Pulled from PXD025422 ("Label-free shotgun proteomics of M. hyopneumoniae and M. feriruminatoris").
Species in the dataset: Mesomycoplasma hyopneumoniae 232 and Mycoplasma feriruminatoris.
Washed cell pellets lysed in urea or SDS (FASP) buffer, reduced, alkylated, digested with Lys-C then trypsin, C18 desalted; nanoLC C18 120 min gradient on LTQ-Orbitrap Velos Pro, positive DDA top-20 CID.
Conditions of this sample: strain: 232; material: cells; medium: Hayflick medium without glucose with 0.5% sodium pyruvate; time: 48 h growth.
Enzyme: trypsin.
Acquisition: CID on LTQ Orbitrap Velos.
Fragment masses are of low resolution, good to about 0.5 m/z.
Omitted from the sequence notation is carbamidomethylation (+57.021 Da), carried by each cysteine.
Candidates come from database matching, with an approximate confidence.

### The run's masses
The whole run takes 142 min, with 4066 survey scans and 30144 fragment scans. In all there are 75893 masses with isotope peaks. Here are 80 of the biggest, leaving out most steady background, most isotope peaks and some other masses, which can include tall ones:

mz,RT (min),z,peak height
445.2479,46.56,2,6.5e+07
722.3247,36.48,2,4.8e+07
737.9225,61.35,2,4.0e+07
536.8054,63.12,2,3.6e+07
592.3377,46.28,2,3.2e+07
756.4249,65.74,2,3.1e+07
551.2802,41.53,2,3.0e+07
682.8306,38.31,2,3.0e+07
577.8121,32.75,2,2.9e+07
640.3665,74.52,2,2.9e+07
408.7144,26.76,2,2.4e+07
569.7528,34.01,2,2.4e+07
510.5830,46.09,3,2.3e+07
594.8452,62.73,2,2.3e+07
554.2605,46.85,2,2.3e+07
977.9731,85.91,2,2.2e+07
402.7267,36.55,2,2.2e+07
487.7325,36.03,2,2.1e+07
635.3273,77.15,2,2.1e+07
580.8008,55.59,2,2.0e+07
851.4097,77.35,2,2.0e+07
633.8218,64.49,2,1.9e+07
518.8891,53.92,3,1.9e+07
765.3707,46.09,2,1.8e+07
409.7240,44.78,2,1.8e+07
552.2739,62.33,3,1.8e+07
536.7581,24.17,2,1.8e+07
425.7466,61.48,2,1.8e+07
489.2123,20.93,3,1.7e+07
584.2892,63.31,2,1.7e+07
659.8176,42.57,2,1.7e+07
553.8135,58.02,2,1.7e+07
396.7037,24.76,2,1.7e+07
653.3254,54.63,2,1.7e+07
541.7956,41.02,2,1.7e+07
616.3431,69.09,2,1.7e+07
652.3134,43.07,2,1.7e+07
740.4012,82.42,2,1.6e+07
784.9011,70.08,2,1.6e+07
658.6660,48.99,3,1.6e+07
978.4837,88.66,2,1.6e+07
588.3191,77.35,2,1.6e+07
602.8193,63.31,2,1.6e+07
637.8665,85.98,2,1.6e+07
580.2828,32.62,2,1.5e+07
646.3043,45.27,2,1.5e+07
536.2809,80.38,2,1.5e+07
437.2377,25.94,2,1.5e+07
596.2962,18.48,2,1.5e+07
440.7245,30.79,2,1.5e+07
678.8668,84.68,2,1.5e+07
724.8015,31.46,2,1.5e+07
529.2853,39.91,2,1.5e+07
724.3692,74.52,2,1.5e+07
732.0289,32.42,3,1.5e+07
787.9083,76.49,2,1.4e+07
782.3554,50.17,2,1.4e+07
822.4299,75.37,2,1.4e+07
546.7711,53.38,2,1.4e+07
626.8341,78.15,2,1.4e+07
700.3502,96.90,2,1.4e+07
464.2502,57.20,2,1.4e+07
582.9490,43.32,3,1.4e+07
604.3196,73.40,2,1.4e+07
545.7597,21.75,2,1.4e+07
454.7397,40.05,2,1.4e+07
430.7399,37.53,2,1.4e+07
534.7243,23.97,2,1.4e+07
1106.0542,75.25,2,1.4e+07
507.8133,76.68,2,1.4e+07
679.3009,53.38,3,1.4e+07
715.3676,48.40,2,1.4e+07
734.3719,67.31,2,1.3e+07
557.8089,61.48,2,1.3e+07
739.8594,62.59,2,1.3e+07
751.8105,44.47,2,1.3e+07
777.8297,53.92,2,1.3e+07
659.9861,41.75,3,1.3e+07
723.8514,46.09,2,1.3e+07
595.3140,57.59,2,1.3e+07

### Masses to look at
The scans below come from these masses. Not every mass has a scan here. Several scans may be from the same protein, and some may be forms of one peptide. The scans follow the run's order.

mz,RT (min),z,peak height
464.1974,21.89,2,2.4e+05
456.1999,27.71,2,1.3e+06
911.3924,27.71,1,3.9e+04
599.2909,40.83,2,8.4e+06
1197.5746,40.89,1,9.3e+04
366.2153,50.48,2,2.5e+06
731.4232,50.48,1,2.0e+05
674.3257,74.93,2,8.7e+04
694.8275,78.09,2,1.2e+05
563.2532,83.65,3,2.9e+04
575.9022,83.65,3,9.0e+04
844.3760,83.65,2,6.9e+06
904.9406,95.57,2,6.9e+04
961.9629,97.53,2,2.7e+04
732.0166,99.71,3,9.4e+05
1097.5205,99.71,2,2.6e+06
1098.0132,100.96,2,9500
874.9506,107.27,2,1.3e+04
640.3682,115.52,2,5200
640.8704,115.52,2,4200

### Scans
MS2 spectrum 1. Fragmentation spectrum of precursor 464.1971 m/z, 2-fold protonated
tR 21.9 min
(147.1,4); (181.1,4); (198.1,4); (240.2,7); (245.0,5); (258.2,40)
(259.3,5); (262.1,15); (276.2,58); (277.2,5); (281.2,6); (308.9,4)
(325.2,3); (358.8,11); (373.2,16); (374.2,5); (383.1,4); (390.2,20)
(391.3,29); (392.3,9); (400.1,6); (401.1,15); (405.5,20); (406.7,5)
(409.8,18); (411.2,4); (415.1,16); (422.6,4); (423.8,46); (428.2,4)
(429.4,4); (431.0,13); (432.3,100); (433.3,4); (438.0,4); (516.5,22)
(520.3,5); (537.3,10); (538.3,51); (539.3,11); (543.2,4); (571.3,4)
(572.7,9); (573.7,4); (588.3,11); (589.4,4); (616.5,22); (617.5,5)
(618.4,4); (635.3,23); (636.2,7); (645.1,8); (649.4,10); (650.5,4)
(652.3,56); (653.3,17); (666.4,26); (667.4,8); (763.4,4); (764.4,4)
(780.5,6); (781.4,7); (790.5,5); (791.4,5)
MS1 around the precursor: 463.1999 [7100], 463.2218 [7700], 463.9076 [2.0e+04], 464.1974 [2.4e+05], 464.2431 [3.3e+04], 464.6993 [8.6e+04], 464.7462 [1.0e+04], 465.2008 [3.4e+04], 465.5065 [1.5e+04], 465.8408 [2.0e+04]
Leading candidate: M[Oxidation]NQFDEK
How sure: 0.99
Competing matches: none
Assigned peaks: y2 = 276.2; b5 = 652.3; y4 = 538.3; y2-H2O = 258.2; y3 = 391.3; y5 = 666.4; b5-NH3 = 635.3; b3 = 390.2; b5 iso1 = 653.3; b3-NH3 or y3-H2O = 373.2; b2 = 262.1; y4 iso1 = 539.3; b4 = 537.3; y5-NH3 = 649.4; y3 iso1 = 392.3; y5 iso1 = 667.4; b6 = 781.4; b5-NH3 iso1 = 636.2; b2-NH3 = 245.0; y5-NH3 iso1 = 650.5; y1 = 147.1

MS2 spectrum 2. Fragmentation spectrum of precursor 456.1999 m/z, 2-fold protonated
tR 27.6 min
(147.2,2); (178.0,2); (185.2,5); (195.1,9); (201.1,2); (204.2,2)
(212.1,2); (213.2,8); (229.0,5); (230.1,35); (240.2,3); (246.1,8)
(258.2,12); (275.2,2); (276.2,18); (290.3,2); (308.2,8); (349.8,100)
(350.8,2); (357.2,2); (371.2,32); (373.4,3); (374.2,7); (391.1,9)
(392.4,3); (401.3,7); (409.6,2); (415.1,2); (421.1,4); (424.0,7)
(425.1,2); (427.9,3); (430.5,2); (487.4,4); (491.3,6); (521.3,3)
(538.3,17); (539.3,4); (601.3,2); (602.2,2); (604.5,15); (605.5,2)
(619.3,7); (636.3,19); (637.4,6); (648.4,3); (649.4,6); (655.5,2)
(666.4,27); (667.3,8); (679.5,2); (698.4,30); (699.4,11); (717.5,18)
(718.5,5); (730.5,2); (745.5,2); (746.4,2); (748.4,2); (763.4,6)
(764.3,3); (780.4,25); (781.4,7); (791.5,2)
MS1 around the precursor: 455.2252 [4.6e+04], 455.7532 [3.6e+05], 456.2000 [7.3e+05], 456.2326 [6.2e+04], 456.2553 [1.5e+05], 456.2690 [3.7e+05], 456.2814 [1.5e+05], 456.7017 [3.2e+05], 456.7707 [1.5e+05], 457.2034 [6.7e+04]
Relative to scan 1, the neutral mass is about 15.99 Da lighter. The peaks in common include that scan's y1, y2, y4 and y5. Moved by the same mass: scan 1's b2 to 246.1, b5 to 636.3.
Leading candidate: MNQFDEK
How sure: 0.99
Competing matches: none
Assigned peaks: y5 = 666.4; y6 = 780.4; b5 = 636.3; y2 = 276.2; y4 = 538.3; y2-H2O = 258.2; y6(2+) or y3 = 391.1; b2 = 246.1; y5 iso1 = 667.3; b5-NH3 = 619.3; y6 iso1 = 781.4; y6-NH3 = 763.4; b5 iso1 = 637.4; y5-NH3 = 649.4; b2-NH3 = 229.0; y4 iso1 = 539.3; y5-H2O = 648.4; y6-NH3 iso1 = 764.3; b3-NH3 = 357.2; y1 = 147.2

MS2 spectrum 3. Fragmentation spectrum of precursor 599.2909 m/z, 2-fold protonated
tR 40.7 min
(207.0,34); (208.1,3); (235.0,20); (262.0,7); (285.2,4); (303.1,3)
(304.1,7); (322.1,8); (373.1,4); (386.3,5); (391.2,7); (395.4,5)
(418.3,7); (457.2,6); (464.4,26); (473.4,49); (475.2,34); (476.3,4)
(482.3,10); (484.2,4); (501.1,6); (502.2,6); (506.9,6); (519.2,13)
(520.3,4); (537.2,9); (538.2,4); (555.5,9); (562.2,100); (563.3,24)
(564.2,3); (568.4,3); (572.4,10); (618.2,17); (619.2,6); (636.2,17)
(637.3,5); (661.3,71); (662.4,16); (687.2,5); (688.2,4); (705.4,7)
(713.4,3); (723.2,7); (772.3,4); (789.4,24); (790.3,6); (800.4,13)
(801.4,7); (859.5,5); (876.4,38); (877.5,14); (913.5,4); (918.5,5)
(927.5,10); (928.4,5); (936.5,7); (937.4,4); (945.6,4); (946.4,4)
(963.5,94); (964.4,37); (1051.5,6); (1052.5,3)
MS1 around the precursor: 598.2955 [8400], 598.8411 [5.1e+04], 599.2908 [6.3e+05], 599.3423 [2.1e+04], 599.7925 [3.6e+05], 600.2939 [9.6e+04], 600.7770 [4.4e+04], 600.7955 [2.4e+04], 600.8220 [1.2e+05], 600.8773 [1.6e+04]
Leading candidate: SFSSQVSGGVDK
How sure: 0.99
Competing matches: none
Assigned peaks: y6 = 562.2; y10 = 963.5; y7 = 661.3; y10-H2O(2+) = 473.4; y9 = 876.4; y10 iso1 = 964.4; a2 = 207.0; y5 = 475.2; y8 = 789.4; y6 iso1 = 563.3; b2 = 235.0; b6-H2O = 618.2; b6 = 636.2; y7 iso1 = 662.4; y9 iso1 = 877.5; b5-H2O = 519.2; y10(2+) = 482.3; b5 = 537.2; b3 = 322.1; y4 = 418.3; b7 = 723.2; b10 = 936.5; b3-H2O = 304.1; y2 = 262.0; b7-H2O = 705.4; b4-H2O = 391.2; b11 = 1051.5; y5-H2O = 457.2; y8 iso1 = 790.3; b6 iso1 = 637.3; b10-H2O = 918.5; y5 iso1 = 476.3; y8-NH3 = 772.3; b10 iso1 = 937.4; b5 iso1 = 538.2; b11 iso1 = 1052.5

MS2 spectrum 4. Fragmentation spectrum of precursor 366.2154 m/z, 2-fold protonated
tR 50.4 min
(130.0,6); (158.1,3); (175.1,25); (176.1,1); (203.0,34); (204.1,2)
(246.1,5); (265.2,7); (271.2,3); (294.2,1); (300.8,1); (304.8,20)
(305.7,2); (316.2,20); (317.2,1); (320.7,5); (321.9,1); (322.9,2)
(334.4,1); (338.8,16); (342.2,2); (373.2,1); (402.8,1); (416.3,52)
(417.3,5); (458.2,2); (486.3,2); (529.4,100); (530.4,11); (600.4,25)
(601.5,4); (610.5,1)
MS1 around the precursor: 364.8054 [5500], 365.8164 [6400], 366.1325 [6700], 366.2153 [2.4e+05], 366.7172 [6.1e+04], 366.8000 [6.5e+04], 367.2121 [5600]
Leading candidate: MALGLAR
How sure: 0.99
Competing matches: none
Assigned peaks: y5 = 529.4; y4 = 416.3; b2 = 203.0; y6 = 600.4; a2 or y1 = 175.1; b3 = 316.2; y5 iso1 = 530.4; y5(2+) = 265.2; y2 = 246.1; y4 iso1 = 417.3; y6 iso1 = 601.5; y1-NH3 = 158.1; b5 = 486.3

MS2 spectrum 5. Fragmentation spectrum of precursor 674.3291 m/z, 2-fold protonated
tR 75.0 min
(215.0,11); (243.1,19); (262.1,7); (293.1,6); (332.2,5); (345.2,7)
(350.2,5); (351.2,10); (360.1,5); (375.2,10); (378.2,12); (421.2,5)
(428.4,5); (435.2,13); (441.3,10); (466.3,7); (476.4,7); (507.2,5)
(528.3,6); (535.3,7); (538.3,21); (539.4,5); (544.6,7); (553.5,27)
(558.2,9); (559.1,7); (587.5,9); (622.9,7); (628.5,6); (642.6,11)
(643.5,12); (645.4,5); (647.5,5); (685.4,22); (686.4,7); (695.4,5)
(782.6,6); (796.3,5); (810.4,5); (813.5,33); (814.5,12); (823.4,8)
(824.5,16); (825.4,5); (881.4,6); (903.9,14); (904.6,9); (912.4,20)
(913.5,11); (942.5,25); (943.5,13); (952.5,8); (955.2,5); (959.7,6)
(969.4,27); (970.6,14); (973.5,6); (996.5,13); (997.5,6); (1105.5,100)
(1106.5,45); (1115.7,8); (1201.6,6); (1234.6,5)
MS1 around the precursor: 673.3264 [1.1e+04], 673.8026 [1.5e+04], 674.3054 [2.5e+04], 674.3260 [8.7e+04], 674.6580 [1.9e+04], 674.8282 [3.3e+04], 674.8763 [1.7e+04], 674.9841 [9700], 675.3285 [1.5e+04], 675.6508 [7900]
Leading candidate: LEYEQFYLDK
How sure: 0.99
Competing matches: none
Assigned peaks: y8 = 1105.5; y8 iso1 = 1106.5; y6 = 813.5; y8(2+) = 553.5; y7 = 942.5; y5 = 685.4; y4 = 538.3; b2 = 243.1; y7 iso1 = 943.5; y6 iso1 = 814.5; a3 = 378.2; a2 = 215.0; y3 = 375.2; y5 iso1 = 686.4; b4 = 535.3; y2 = 262.1; b7 = 973.5; b9 = 1201.6; y9 = 1234.6; b6 = 810.4; a4 = 507.2; b5-H2O = 645.4; y4 iso1 = 539.4

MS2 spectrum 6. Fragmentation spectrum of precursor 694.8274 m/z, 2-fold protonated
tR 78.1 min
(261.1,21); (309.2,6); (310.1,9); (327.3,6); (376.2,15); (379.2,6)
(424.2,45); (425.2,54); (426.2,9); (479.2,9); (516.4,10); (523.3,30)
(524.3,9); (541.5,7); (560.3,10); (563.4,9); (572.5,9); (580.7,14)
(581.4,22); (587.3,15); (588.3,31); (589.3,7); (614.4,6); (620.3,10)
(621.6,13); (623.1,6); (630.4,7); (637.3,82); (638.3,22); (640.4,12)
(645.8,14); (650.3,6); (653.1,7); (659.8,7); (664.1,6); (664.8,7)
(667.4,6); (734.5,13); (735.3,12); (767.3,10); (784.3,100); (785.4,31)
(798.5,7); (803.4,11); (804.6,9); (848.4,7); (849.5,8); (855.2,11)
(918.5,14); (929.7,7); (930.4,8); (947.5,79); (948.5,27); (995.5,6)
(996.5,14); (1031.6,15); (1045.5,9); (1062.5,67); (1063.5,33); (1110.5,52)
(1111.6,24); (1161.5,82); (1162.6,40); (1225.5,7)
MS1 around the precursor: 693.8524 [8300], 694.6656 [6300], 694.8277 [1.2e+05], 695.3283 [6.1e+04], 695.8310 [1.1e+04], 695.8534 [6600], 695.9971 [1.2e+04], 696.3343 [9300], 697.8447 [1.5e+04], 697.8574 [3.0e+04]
Leading candidate: QVVDYFNFDNK
How sure: 0.99
Competing matches: none
Assigned peaks: y6 = 784.3; y5 = 637.3; y9 = 1161.5; y7 = 947.5; y8 = 1062.5; b4-NH3 = 425.2; b9-H2O = 1110.5; b4-H2O = 424.2; y9 iso1 = 1162.6; y8 iso1 = 1063.5; b5-NH3 = 588.3; y6 iso1 = 785.4; y4 = 523.3; y7 iso1 = 948.5; b9-H2O iso1 = 1111.6; y9(2+) = 581.4; y5 iso1 = 638.3; y2 = 261.1; b5-H2O = 587.3; y3 = 376.2; b8-NH3 = 996.5; y6-NH3 = 767.3; y5-NH3 = 620.3; y4 iso1 = 524.3; b4-NH3 iso1 = 426.2; b3-NH3 or y5-H2O(2+) = 310.1; y8-NH3 = 1045.5; y7-NH3 = 930.4; b7-NH3 = 849.5; b10-NH3 = 1225.5; b7-H2O = 848.4; b5-NH3 iso1 = 589.3; b3-H2O = 309.2; b3 = 327.3; b8-H2O = 995.5

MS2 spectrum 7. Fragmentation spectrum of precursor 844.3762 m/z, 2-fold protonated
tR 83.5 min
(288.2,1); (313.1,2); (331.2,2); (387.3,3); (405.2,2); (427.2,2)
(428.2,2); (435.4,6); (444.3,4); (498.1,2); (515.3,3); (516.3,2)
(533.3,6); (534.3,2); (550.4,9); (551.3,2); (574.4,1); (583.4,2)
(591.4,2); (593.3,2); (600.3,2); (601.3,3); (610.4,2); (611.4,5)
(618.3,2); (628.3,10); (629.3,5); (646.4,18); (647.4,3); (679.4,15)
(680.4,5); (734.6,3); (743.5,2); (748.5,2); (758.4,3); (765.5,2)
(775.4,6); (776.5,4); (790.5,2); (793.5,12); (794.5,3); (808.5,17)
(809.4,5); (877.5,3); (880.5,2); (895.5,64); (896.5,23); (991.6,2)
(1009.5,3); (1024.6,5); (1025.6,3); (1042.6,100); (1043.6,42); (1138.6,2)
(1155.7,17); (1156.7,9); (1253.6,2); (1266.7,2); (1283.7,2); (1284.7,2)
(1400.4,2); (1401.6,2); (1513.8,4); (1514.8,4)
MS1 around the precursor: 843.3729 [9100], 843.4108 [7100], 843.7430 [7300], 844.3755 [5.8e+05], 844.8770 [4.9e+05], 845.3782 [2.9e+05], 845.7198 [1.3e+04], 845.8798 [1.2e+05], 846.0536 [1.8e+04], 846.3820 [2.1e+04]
Leading candidate: SDSDQIFSEEDFIR
How sure: 0.99
Competing matches: none
Assigned peaks: y8 = 1042.6; y7 = 895.5; y8 iso1 = 1043.6; y7 iso1 = 896.5; b6 = 646.4; y6 = 808.5; y9 = 1155.7; y5 = 679.4; b7 = 793.5; b6-H2O = 628.3; y9 iso1 = 1156.7; y4 = 550.4; y3 = 435.4; b7-H2O = 775.4; y8-H2O = 1024.6; y6 iso1 = 809.4; y5 iso1 = 680.4; b13 = 1513.8; b13 iso1 = 1514.8; b5-H2O = 515.3; b6 iso1 = 647.4; b7 iso1 = 794.5; y7-H2O = 877.5; b9 = 1009.5; b4-H2O = 387.3; y8-H2O iso1 = 1025.6; b10 = 1138.6; a6 = 618.3; b4 = 405.2; b8 = 880.5; y10 = 1283.7; y10 iso1 = 1284.7; b11 = 1253.6; y12(2+) = 743.5; y4 iso1 = 551.3; y2 = 288.2

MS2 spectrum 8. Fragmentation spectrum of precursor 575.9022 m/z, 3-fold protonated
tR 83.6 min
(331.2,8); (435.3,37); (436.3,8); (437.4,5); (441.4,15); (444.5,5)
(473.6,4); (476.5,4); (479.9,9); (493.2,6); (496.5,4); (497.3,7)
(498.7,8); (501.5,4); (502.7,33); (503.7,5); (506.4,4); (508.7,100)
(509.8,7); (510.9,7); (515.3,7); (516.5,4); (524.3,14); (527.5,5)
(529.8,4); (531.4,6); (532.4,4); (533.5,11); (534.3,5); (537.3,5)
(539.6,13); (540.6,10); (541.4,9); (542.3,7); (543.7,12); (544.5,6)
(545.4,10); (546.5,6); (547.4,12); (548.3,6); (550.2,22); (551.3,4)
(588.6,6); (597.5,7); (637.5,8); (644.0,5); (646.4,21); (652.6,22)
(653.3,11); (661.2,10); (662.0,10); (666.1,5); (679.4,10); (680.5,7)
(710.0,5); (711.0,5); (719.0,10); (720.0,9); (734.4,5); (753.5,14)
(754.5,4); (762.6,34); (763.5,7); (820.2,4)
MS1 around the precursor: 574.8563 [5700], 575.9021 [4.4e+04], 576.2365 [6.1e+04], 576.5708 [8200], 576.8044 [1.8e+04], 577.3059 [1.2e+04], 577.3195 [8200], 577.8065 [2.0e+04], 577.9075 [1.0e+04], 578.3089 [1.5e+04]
Against scan 7, this peptide measures about 37.95 Da heavier. Shared peaks include scan 7's y3, y4 and y5. Shifted by that mass, divided by the ion's charge: scan 7's y12(2+) to 762.6.
Leading candidate: SDSDQIFSEEDFIR and a calcium ion in place of two protons (+37.947 Da), position not fixed by the fragments
How sure: 0.90
Competing matches: none
Assigned peaks: y3 = 435.3; y12(2+) = 762.6; y4 = 550.2; b6 or b11(2+) = 646.4; b9(2+) = 524.3; y11(2+) = 719.0; y5 = 679.4; y3 iso1 = 436.3; b11-H2O(2+) = 637.5; y4 iso1 = 551.3

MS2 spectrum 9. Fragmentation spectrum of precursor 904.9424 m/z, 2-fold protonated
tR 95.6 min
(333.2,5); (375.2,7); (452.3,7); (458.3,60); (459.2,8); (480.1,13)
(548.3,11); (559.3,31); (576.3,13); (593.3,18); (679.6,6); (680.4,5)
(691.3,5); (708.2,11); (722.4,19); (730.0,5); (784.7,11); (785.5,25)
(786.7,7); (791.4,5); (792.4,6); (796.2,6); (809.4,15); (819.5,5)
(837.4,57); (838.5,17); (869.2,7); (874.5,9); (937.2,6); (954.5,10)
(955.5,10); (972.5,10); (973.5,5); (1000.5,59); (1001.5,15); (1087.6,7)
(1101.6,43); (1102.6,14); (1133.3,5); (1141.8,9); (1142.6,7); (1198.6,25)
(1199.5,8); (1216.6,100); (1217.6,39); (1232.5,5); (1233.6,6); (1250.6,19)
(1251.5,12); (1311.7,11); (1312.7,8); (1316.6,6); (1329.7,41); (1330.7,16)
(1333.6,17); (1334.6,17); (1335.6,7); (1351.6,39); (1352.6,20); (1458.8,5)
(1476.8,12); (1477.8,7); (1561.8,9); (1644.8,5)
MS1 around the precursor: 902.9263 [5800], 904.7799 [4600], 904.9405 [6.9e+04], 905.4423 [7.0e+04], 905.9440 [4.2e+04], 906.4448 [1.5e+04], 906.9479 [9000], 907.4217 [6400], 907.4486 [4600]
Leading candidate: AFNFLDTYDYTPITK
How sure: 0.99
Competing matches: none
Assigned peaks: y10 = 1216.6; y4 = 458.3; y8 = 1000.5; y7 = 837.4; y9 = 1101.6; y11 = 1329.7; b11 = 1351.6; y10 iso1 = 1217.6; y5 = 559.3; y10-H2O = 1198.6; b11 iso1 = 1352.6; b10 = 1250.6; y6 = 722.4; b5 = 593.3; b11-NH3 = 1334.6; y7 iso1 = 838.5; b11-H2O = 1333.6; y11 iso1 = 1330.7; y8 iso1 = 1001.5; b7 = 809.4; y9 iso1 = 1102.6; b5-NH3 = 576.3; y12 = 1476.8; b10 iso1 = 1251.5; y11-H2O = 1311.7; b8-H2O = 954.5; b8 = 972.5; b13 = 1561.8; y4 iso1 = 459.2; b11-NH3 iso1 = 1335.6; b9 = 1087.6; a4 = 452.3; y12 iso1 = 1477.8; y13(2+) = 796.2; b10-NH3 = 1233.6; b7-NH3 = 792.4; b8 iso1 = 973.5; b10-H2O = 1232.5; b7-H2O = 791.4; b3 = 333.2; y12-H2O(2+) = 730.0; y12-H2O = 1458.8; b6-NH3 = 691.3; b14-H2O = 1644.8; y7-H2O = 819.5

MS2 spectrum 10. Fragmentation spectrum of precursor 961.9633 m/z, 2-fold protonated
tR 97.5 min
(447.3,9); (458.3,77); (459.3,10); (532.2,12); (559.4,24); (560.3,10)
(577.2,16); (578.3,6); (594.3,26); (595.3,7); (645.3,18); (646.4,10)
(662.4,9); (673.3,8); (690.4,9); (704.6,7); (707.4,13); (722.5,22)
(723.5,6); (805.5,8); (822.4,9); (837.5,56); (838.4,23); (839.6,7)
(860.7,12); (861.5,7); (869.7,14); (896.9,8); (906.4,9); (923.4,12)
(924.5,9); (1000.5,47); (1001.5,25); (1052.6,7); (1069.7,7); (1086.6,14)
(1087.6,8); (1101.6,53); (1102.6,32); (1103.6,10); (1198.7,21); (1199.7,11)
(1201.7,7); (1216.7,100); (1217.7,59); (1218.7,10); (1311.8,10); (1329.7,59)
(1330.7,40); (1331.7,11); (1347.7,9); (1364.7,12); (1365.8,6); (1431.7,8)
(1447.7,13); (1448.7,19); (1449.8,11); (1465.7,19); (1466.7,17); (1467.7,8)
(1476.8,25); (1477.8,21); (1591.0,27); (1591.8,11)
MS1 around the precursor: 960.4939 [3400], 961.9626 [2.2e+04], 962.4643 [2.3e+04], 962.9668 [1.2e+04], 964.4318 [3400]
Compared with scan 9, this peptide measures about 114.04 Da heavier. The peaks in common include that scan's y5, y6, y7, y8, y9, y10, y11 and y12. Shifted by that mass: that scan's b3 to 447.3 (b4 here), b5 to 707.4 (b6 here), b7 to 923.4 (b8 here), b8 to 1086.6 (b9 here), b9 to 1201.7 (b10 here).
Leading candidate: NAFNFLDTYDYTPITK
How sure: 0.99
Competing matches: none
Assigned peaks: y10 = 1216.7; y4 = 458.3; y11 = 1329.7; y10 iso1 = 1217.7; y7 = 837.5; y9 = 1101.6; y8 = 1000.5; y11 iso1 = 1330.7; y9 iso1 = 1102.6; y13 = 1591.0; b5 = 594.3; y12 = 1476.8; y8 iso1 = 1001.5; y5 = 559.4; y7 iso1 = 838.4; y6 = 722.5; y10-H2O = 1198.7; y12 iso1 = 1477.8; b12 = 1465.7; b12-NH3 = 1448.7; b12 iso1 = 1466.7; b5-NH3 = 577.2; y14(2+) = 869.7; b9 = 1086.6; b12-H2O = 1447.7; b6 = 707.4; b11 = 1364.7; b8 = 923.4; b12-NH3 iso1 = 1449.8; y10-H2O iso1 = 1199.7; y13 iso1 = 1591.8; y5 iso1 = 560.3; y4 iso1 = 459.3; b6-NH3 = 690.4; b7 = 822.4; b4 = 447.3; b8-NH3 = 906.4; b9 iso1 = 1087.6; b7-NH3 = 805.5; b5 iso1 = 595.3; b9-NH3 = 1069.7; b10 = 1201.7; y6 iso1 = 723.5; b11 iso1 = 1365.8; b5-NH3 iso1 = 578.3

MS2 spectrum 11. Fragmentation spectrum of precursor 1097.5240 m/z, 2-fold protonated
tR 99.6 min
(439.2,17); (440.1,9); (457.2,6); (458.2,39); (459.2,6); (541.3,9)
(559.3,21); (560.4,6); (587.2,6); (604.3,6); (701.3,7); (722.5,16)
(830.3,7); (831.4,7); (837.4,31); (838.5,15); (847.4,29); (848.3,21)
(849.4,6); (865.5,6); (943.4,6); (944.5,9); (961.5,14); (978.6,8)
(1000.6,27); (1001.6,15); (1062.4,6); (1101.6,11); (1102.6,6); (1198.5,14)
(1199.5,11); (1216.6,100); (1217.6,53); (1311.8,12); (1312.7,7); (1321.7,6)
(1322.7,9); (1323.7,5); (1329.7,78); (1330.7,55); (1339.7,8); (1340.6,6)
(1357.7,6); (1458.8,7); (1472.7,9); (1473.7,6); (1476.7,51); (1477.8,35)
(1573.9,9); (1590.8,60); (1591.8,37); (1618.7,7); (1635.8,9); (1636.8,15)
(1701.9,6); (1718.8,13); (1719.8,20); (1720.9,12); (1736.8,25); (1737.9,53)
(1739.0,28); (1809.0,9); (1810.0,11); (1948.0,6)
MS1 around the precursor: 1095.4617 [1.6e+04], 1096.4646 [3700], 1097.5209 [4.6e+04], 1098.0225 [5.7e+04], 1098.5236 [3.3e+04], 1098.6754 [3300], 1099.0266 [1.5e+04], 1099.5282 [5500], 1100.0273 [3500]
Against scan 10, this peptide measures about 271.12 Da heavier. Recurring here: that scan's y6, y7, y8, y9, y10, y11, y12 and y13. Moved by the same mass: scan 10's b5 to 865.5 (b8 here), b6 to 978.6 (b9 here), b9 to 1357.7 (b12 here), b10 to 1472.7 (b13 here), b11 to 1635.8 (b14 here).
Leading candidate: EAANAFNFLDTYDYTPITK
How sure: 0.99
Competing matches: none
Assigned peaks: y10 = 1216.6; y11 = 1329.7; y13 = 1590.8; y11 iso1 = 1330.7; y10 iso1 = 1217.6; y14 = 1737.9; y12 = 1476.7; y4 = 458.2; y13 iso1 = 1591.8; y12 iso1 = 1477.8; y7 = 837.4; b8-H2O = 847.4; y14 iso1 = 1739.0; y8 = 1000.6; b15 = 1736.8; y5 = 559.3; y14-H2O or b15-NH3 = 1719.8; b5-H2O = 439.2; y6 = 722.5; y7 iso1 = 838.5; y8 iso1 = 1001.6; b9-NH3 = 961.5; y10-H2O = 1198.5; b15-H2O = 1718.8; y11-H2O = 1311.8; y9 = 1101.6; y15 iso1 = 1810.0; y10-H2O iso1 = 1199.5; y13-NH3 = 1573.9; b13 = 1472.7; y5-H2O = 541.3; y15 = 1809.0; b14 = 1635.8; b9 = 978.6; b12-H2O = 1339.7; b7-NH3 = 701.3; b14-NH3 = 1618.7; y12-H2O = 1458.8; b8 = 865.5; y9 iso1 = 1102.6; b6 = 604.3; y4 iso1 = 459.2; b6-NH3 = 587.2; b12 = 1357.7; y5 iso1 = 560.4; b5 = 457.2; b13 iso1 = 1473.7

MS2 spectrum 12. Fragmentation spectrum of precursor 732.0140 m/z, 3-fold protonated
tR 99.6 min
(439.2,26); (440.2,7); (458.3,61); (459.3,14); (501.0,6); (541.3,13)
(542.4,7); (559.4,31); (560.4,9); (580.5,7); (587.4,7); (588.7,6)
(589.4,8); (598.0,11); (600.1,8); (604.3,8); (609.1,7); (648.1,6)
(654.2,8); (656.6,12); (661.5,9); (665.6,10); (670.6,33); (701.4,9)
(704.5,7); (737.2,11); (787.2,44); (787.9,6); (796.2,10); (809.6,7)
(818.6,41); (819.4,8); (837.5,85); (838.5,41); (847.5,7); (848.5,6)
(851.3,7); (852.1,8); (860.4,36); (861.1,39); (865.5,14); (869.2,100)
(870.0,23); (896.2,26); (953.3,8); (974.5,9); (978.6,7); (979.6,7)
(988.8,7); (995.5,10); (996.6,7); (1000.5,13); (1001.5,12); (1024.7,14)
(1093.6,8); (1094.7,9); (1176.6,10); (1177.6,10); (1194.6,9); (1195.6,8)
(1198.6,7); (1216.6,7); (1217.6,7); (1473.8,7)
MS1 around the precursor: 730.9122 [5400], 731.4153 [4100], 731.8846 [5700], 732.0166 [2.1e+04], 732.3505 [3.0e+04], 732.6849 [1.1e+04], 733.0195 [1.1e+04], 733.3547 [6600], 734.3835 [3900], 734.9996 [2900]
The same neutral mass as scan 11, at another charge and at about the same time. Shared peaks include that scan's b6, b8, b9, y4, y5, y7, y8 and y10.
Leading candidate: EAANAFNFLDTYDYTPITK
How sure: 0.99
Competing matches: none
Assigned peaks: b15(2+) = 869.2; y7 = 837.5; y4 = 458.3; y13-H2O(2+) = 787.2; b14(2+) = 818.6; y7 iso1 = 838.5; b12-H2O(2+) = 670.6; y5 = 559.4; b5-H2O = 439.2; y4 iso1 = 459.3; b8 = 865.5; b18(2+) or y18-NH3(2+) = 1024.7; y8 = 1000.5; y11-H2O(2+) = 656.6; b11(2+) = 598.0; b13(2+) = 737.2; b11-NH3 = 1177.6; b11-H2O = 1176.6; y11(2+) = 665.6; y13(2+) = 796.2; b7-NH3 = 701.4; y5 iso1 = 560.4; b11 = 1194.6; b6 = 604.3; b10 = 1093.6; y10-H2O = 1198.6; b14-H2O(2+) = 809.6; y6-H2O = 704.5; b9 = 978.6; y10(2+) = 609.1; y10 = 1216.6; y8(2+) = 501.0

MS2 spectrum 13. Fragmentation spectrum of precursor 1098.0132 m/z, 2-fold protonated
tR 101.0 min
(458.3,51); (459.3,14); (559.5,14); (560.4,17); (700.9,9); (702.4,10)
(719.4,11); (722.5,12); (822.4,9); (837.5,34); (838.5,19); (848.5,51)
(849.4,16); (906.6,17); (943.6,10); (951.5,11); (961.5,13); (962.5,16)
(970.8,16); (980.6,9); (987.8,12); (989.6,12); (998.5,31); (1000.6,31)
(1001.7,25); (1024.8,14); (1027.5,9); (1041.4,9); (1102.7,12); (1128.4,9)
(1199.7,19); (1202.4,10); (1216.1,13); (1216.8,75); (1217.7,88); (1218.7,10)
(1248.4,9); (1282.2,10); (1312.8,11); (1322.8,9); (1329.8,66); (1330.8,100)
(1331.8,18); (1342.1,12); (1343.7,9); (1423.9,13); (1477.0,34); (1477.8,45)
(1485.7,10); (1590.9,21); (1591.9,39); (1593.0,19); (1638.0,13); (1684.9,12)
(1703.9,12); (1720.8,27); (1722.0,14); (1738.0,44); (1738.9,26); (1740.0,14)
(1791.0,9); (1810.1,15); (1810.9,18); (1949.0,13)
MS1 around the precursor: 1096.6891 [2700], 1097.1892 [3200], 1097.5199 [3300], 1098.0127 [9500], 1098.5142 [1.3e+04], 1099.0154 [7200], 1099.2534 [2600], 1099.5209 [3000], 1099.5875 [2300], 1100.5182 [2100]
Relative to scan 11, the neutral mass is about 0.98 Da heavier. Shared peaks include scan 11's y4, y5, y6, y7, y8, y10, y11 and y12.
Leading candidate: EAANAFN[Deamidated]FLDTYDYTPITK
How sure: 0.85
Competing matches: EAAN[Deamidated]AFNFLDTYDYTPITK (0.10)
Localization is not certain.
Assigned peaks for the first candidate: y10 = 1216.8; y11 = 1329.8; b8-H2O = 848.5; y4 = 458.3; b15 = 1738.0; y13 = 1591.9; y12 = 1477.0; y7 = 837.5; y8 = 1000.6; b15-NH3 = 1720.8; y14 = 1738.9; y8 iso1 = 1001.7; y13 iso1 = 1593.0; y10-NH3 = 1199.7; y15 iso1 = 1810.9; b9-NH3 or y16(2+) = 962.5; y15 = 1810.1; y5 = 559.5; y18-H2O(2+) = 1024.8; y4 iso1 = 459.3; y14 iso1 = 1740.0; b9-H2O = 961.5; y6 = 722.5; y11-NH3 = 1312.8; b7 = 719.4; b7-NH3 = 702.4

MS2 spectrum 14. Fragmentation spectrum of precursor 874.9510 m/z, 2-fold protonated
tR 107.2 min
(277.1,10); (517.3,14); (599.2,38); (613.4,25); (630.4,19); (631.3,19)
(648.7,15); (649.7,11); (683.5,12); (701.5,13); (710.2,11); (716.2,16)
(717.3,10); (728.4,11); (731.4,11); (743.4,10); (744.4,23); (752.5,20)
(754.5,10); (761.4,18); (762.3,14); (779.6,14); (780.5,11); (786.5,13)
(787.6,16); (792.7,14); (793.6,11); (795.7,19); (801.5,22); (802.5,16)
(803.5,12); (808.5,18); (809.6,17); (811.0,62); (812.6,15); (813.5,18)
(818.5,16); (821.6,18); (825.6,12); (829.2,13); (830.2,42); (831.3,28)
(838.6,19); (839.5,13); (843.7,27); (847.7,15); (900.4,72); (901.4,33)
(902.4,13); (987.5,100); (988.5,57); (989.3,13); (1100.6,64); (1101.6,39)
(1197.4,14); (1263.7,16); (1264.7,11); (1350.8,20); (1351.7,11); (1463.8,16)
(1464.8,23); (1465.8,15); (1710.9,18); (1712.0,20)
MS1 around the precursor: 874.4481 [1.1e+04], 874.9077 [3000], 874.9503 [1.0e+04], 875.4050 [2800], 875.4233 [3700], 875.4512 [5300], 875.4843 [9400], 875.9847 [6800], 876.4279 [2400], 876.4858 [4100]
Leading candidate: NGILSYISPSSFFTSK isolated at M+1
How sure: 0.99
Competing matches: none
Assigned peaks: y9 = 987.5; y8 = 900.4; y10 = 1100.6; y9 iso1 = 988.5; y10 iso1 = 1101.6; y8 iso1 = 901.4; b7-NH3 = 744.4; y12 = 1350.8; b6-NH3 = 631.3; b6-H2O = 630.4; b7 = 761.4; y11 = 1263.7; y13 = 1463.8; y12 iso1 = 1351.7; y11 iso1 = 1264.7; b7-H2O = 743.4

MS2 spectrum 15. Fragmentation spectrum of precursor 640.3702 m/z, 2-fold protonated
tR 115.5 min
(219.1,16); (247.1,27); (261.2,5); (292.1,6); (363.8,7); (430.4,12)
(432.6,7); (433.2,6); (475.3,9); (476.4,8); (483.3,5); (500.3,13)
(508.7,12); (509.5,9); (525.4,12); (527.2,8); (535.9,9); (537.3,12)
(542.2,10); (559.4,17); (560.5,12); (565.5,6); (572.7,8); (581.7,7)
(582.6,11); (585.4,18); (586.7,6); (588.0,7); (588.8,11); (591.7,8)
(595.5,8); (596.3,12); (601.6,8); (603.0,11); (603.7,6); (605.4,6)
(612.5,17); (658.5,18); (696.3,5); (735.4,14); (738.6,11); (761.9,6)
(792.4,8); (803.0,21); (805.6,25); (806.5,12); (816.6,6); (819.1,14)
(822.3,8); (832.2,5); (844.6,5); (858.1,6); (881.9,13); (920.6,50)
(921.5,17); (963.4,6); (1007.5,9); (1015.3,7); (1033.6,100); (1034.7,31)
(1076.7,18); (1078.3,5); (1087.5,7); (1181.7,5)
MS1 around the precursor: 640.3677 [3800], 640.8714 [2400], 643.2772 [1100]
Leading candidate: VFLDFVELLGK
How sure: 0.99
Competing matches: none
Assigned peaks: y9 = 1033.6; y8 = 920.6; y9 iso1 = 1034.7; b2 = 247.1; y7 = 805.6; b9 = 1076.7; y6 = 658.5; y8 iso1 = 921.5; y5 = 559.4; a2 = 219.1; y4 = 430.4; y7 iso1 = 806.5; b4 = 475.3; b8 = 963.4; b5-NH3 = 605.4

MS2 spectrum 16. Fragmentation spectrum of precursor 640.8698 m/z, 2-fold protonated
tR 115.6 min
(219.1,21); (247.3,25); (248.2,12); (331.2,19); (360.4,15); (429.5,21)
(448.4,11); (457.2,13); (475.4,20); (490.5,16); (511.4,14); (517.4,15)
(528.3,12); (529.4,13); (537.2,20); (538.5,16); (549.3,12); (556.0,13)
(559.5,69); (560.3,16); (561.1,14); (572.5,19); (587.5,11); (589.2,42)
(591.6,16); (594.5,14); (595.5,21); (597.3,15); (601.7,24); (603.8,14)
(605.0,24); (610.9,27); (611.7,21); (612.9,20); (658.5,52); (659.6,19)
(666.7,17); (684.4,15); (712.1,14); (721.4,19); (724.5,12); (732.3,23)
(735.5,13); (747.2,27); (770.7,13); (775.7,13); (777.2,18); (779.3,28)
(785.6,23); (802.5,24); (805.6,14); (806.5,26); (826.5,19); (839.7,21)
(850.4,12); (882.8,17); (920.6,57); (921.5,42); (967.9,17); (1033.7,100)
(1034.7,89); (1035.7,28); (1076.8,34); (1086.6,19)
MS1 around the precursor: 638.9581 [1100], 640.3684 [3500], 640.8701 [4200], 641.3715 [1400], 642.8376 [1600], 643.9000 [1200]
Leading candidate: VFLDFVELLGK isolated at M+1
How sure: 0.99
Competing matches: none
Assigned peaks: y9 = 1033.7; y5 = 559.5; y8 = 920.6; y6 = 658.5; y8 iso1 = 921.5; b9 = 1076.8; b2 = 247.3; b4 = 475.4; y6 iso1 = 659.6; b6 = 721.4; y5 iso1 = 560.3; y9(2+) = 517.4; b3 = 360.4; y7 = 805.6; b4-H2O = 457.2

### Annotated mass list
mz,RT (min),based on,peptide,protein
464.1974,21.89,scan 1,M[Oxidation]NQFDEK,mhp683
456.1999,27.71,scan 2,MNQFDEK,mhp683
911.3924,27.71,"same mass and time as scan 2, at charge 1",MNQFDEK,mhp683
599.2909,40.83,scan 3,SFSSQVSGGVDK,mhp683
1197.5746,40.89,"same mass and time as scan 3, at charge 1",SFSSQVSGGVDK,mhp683
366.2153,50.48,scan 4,MALGLAR,mhp683
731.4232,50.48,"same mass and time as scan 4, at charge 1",MALGLAR,mhp683
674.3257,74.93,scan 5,LEYEQFYLDK,mhp340
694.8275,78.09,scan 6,QVVDYFNFDNK,mhp340
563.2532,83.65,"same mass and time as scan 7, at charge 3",SDSDQIFSEEDFIR,mhp683
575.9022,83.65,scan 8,"SDSDQIFSEEDFIR and a calcium ion in place of two protons (+37.947 Da), position not fixed by the fragments",mhp683
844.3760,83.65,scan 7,SDSDQIFSEEDFIR,mhp683
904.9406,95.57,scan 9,AFNFLDTYDYTPITK,mhp683
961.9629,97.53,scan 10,NAFNFLDTYDYTPITK,mhp683
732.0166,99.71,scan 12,EAANAFNFLDTYDYTPITK,mhp683
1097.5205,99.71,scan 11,EAANAFNFLDTYDYTPITK,mhp683
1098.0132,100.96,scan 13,EAANAFN[Deamidated]FLDTYDYTPITK (site uncertain),mhp683
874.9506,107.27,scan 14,NGILSYISPSSFFTSK isolated at M+1,mhp340
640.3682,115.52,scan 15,VFLDFVELLGK,mhp340
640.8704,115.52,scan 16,VFLDFVELLGK isolated at M+1,mhp340

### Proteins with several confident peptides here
- Scans 1, 2, 3, 4, 7, 8, 9, 10, 11, 12 and 13: 7 peptides of PB1 domain-containing protein (mhp683, Q5ZZM4, Mesomycoplasma hyopneumoniae). These scans cover residues 1-7, 44-55, 63-76 and 94-119 of its 1194 residues.
- Scans 5, 6, 14, 15 and 16: 4 peptides of site-specific DNA-methyltransferase (adenine-specific) (mhp340, Q600W4, Mesomycoplasma hyopneumoniae). These scans cover residues 175-190, 235-245, 255-264 and 439-449 of its 473 residues.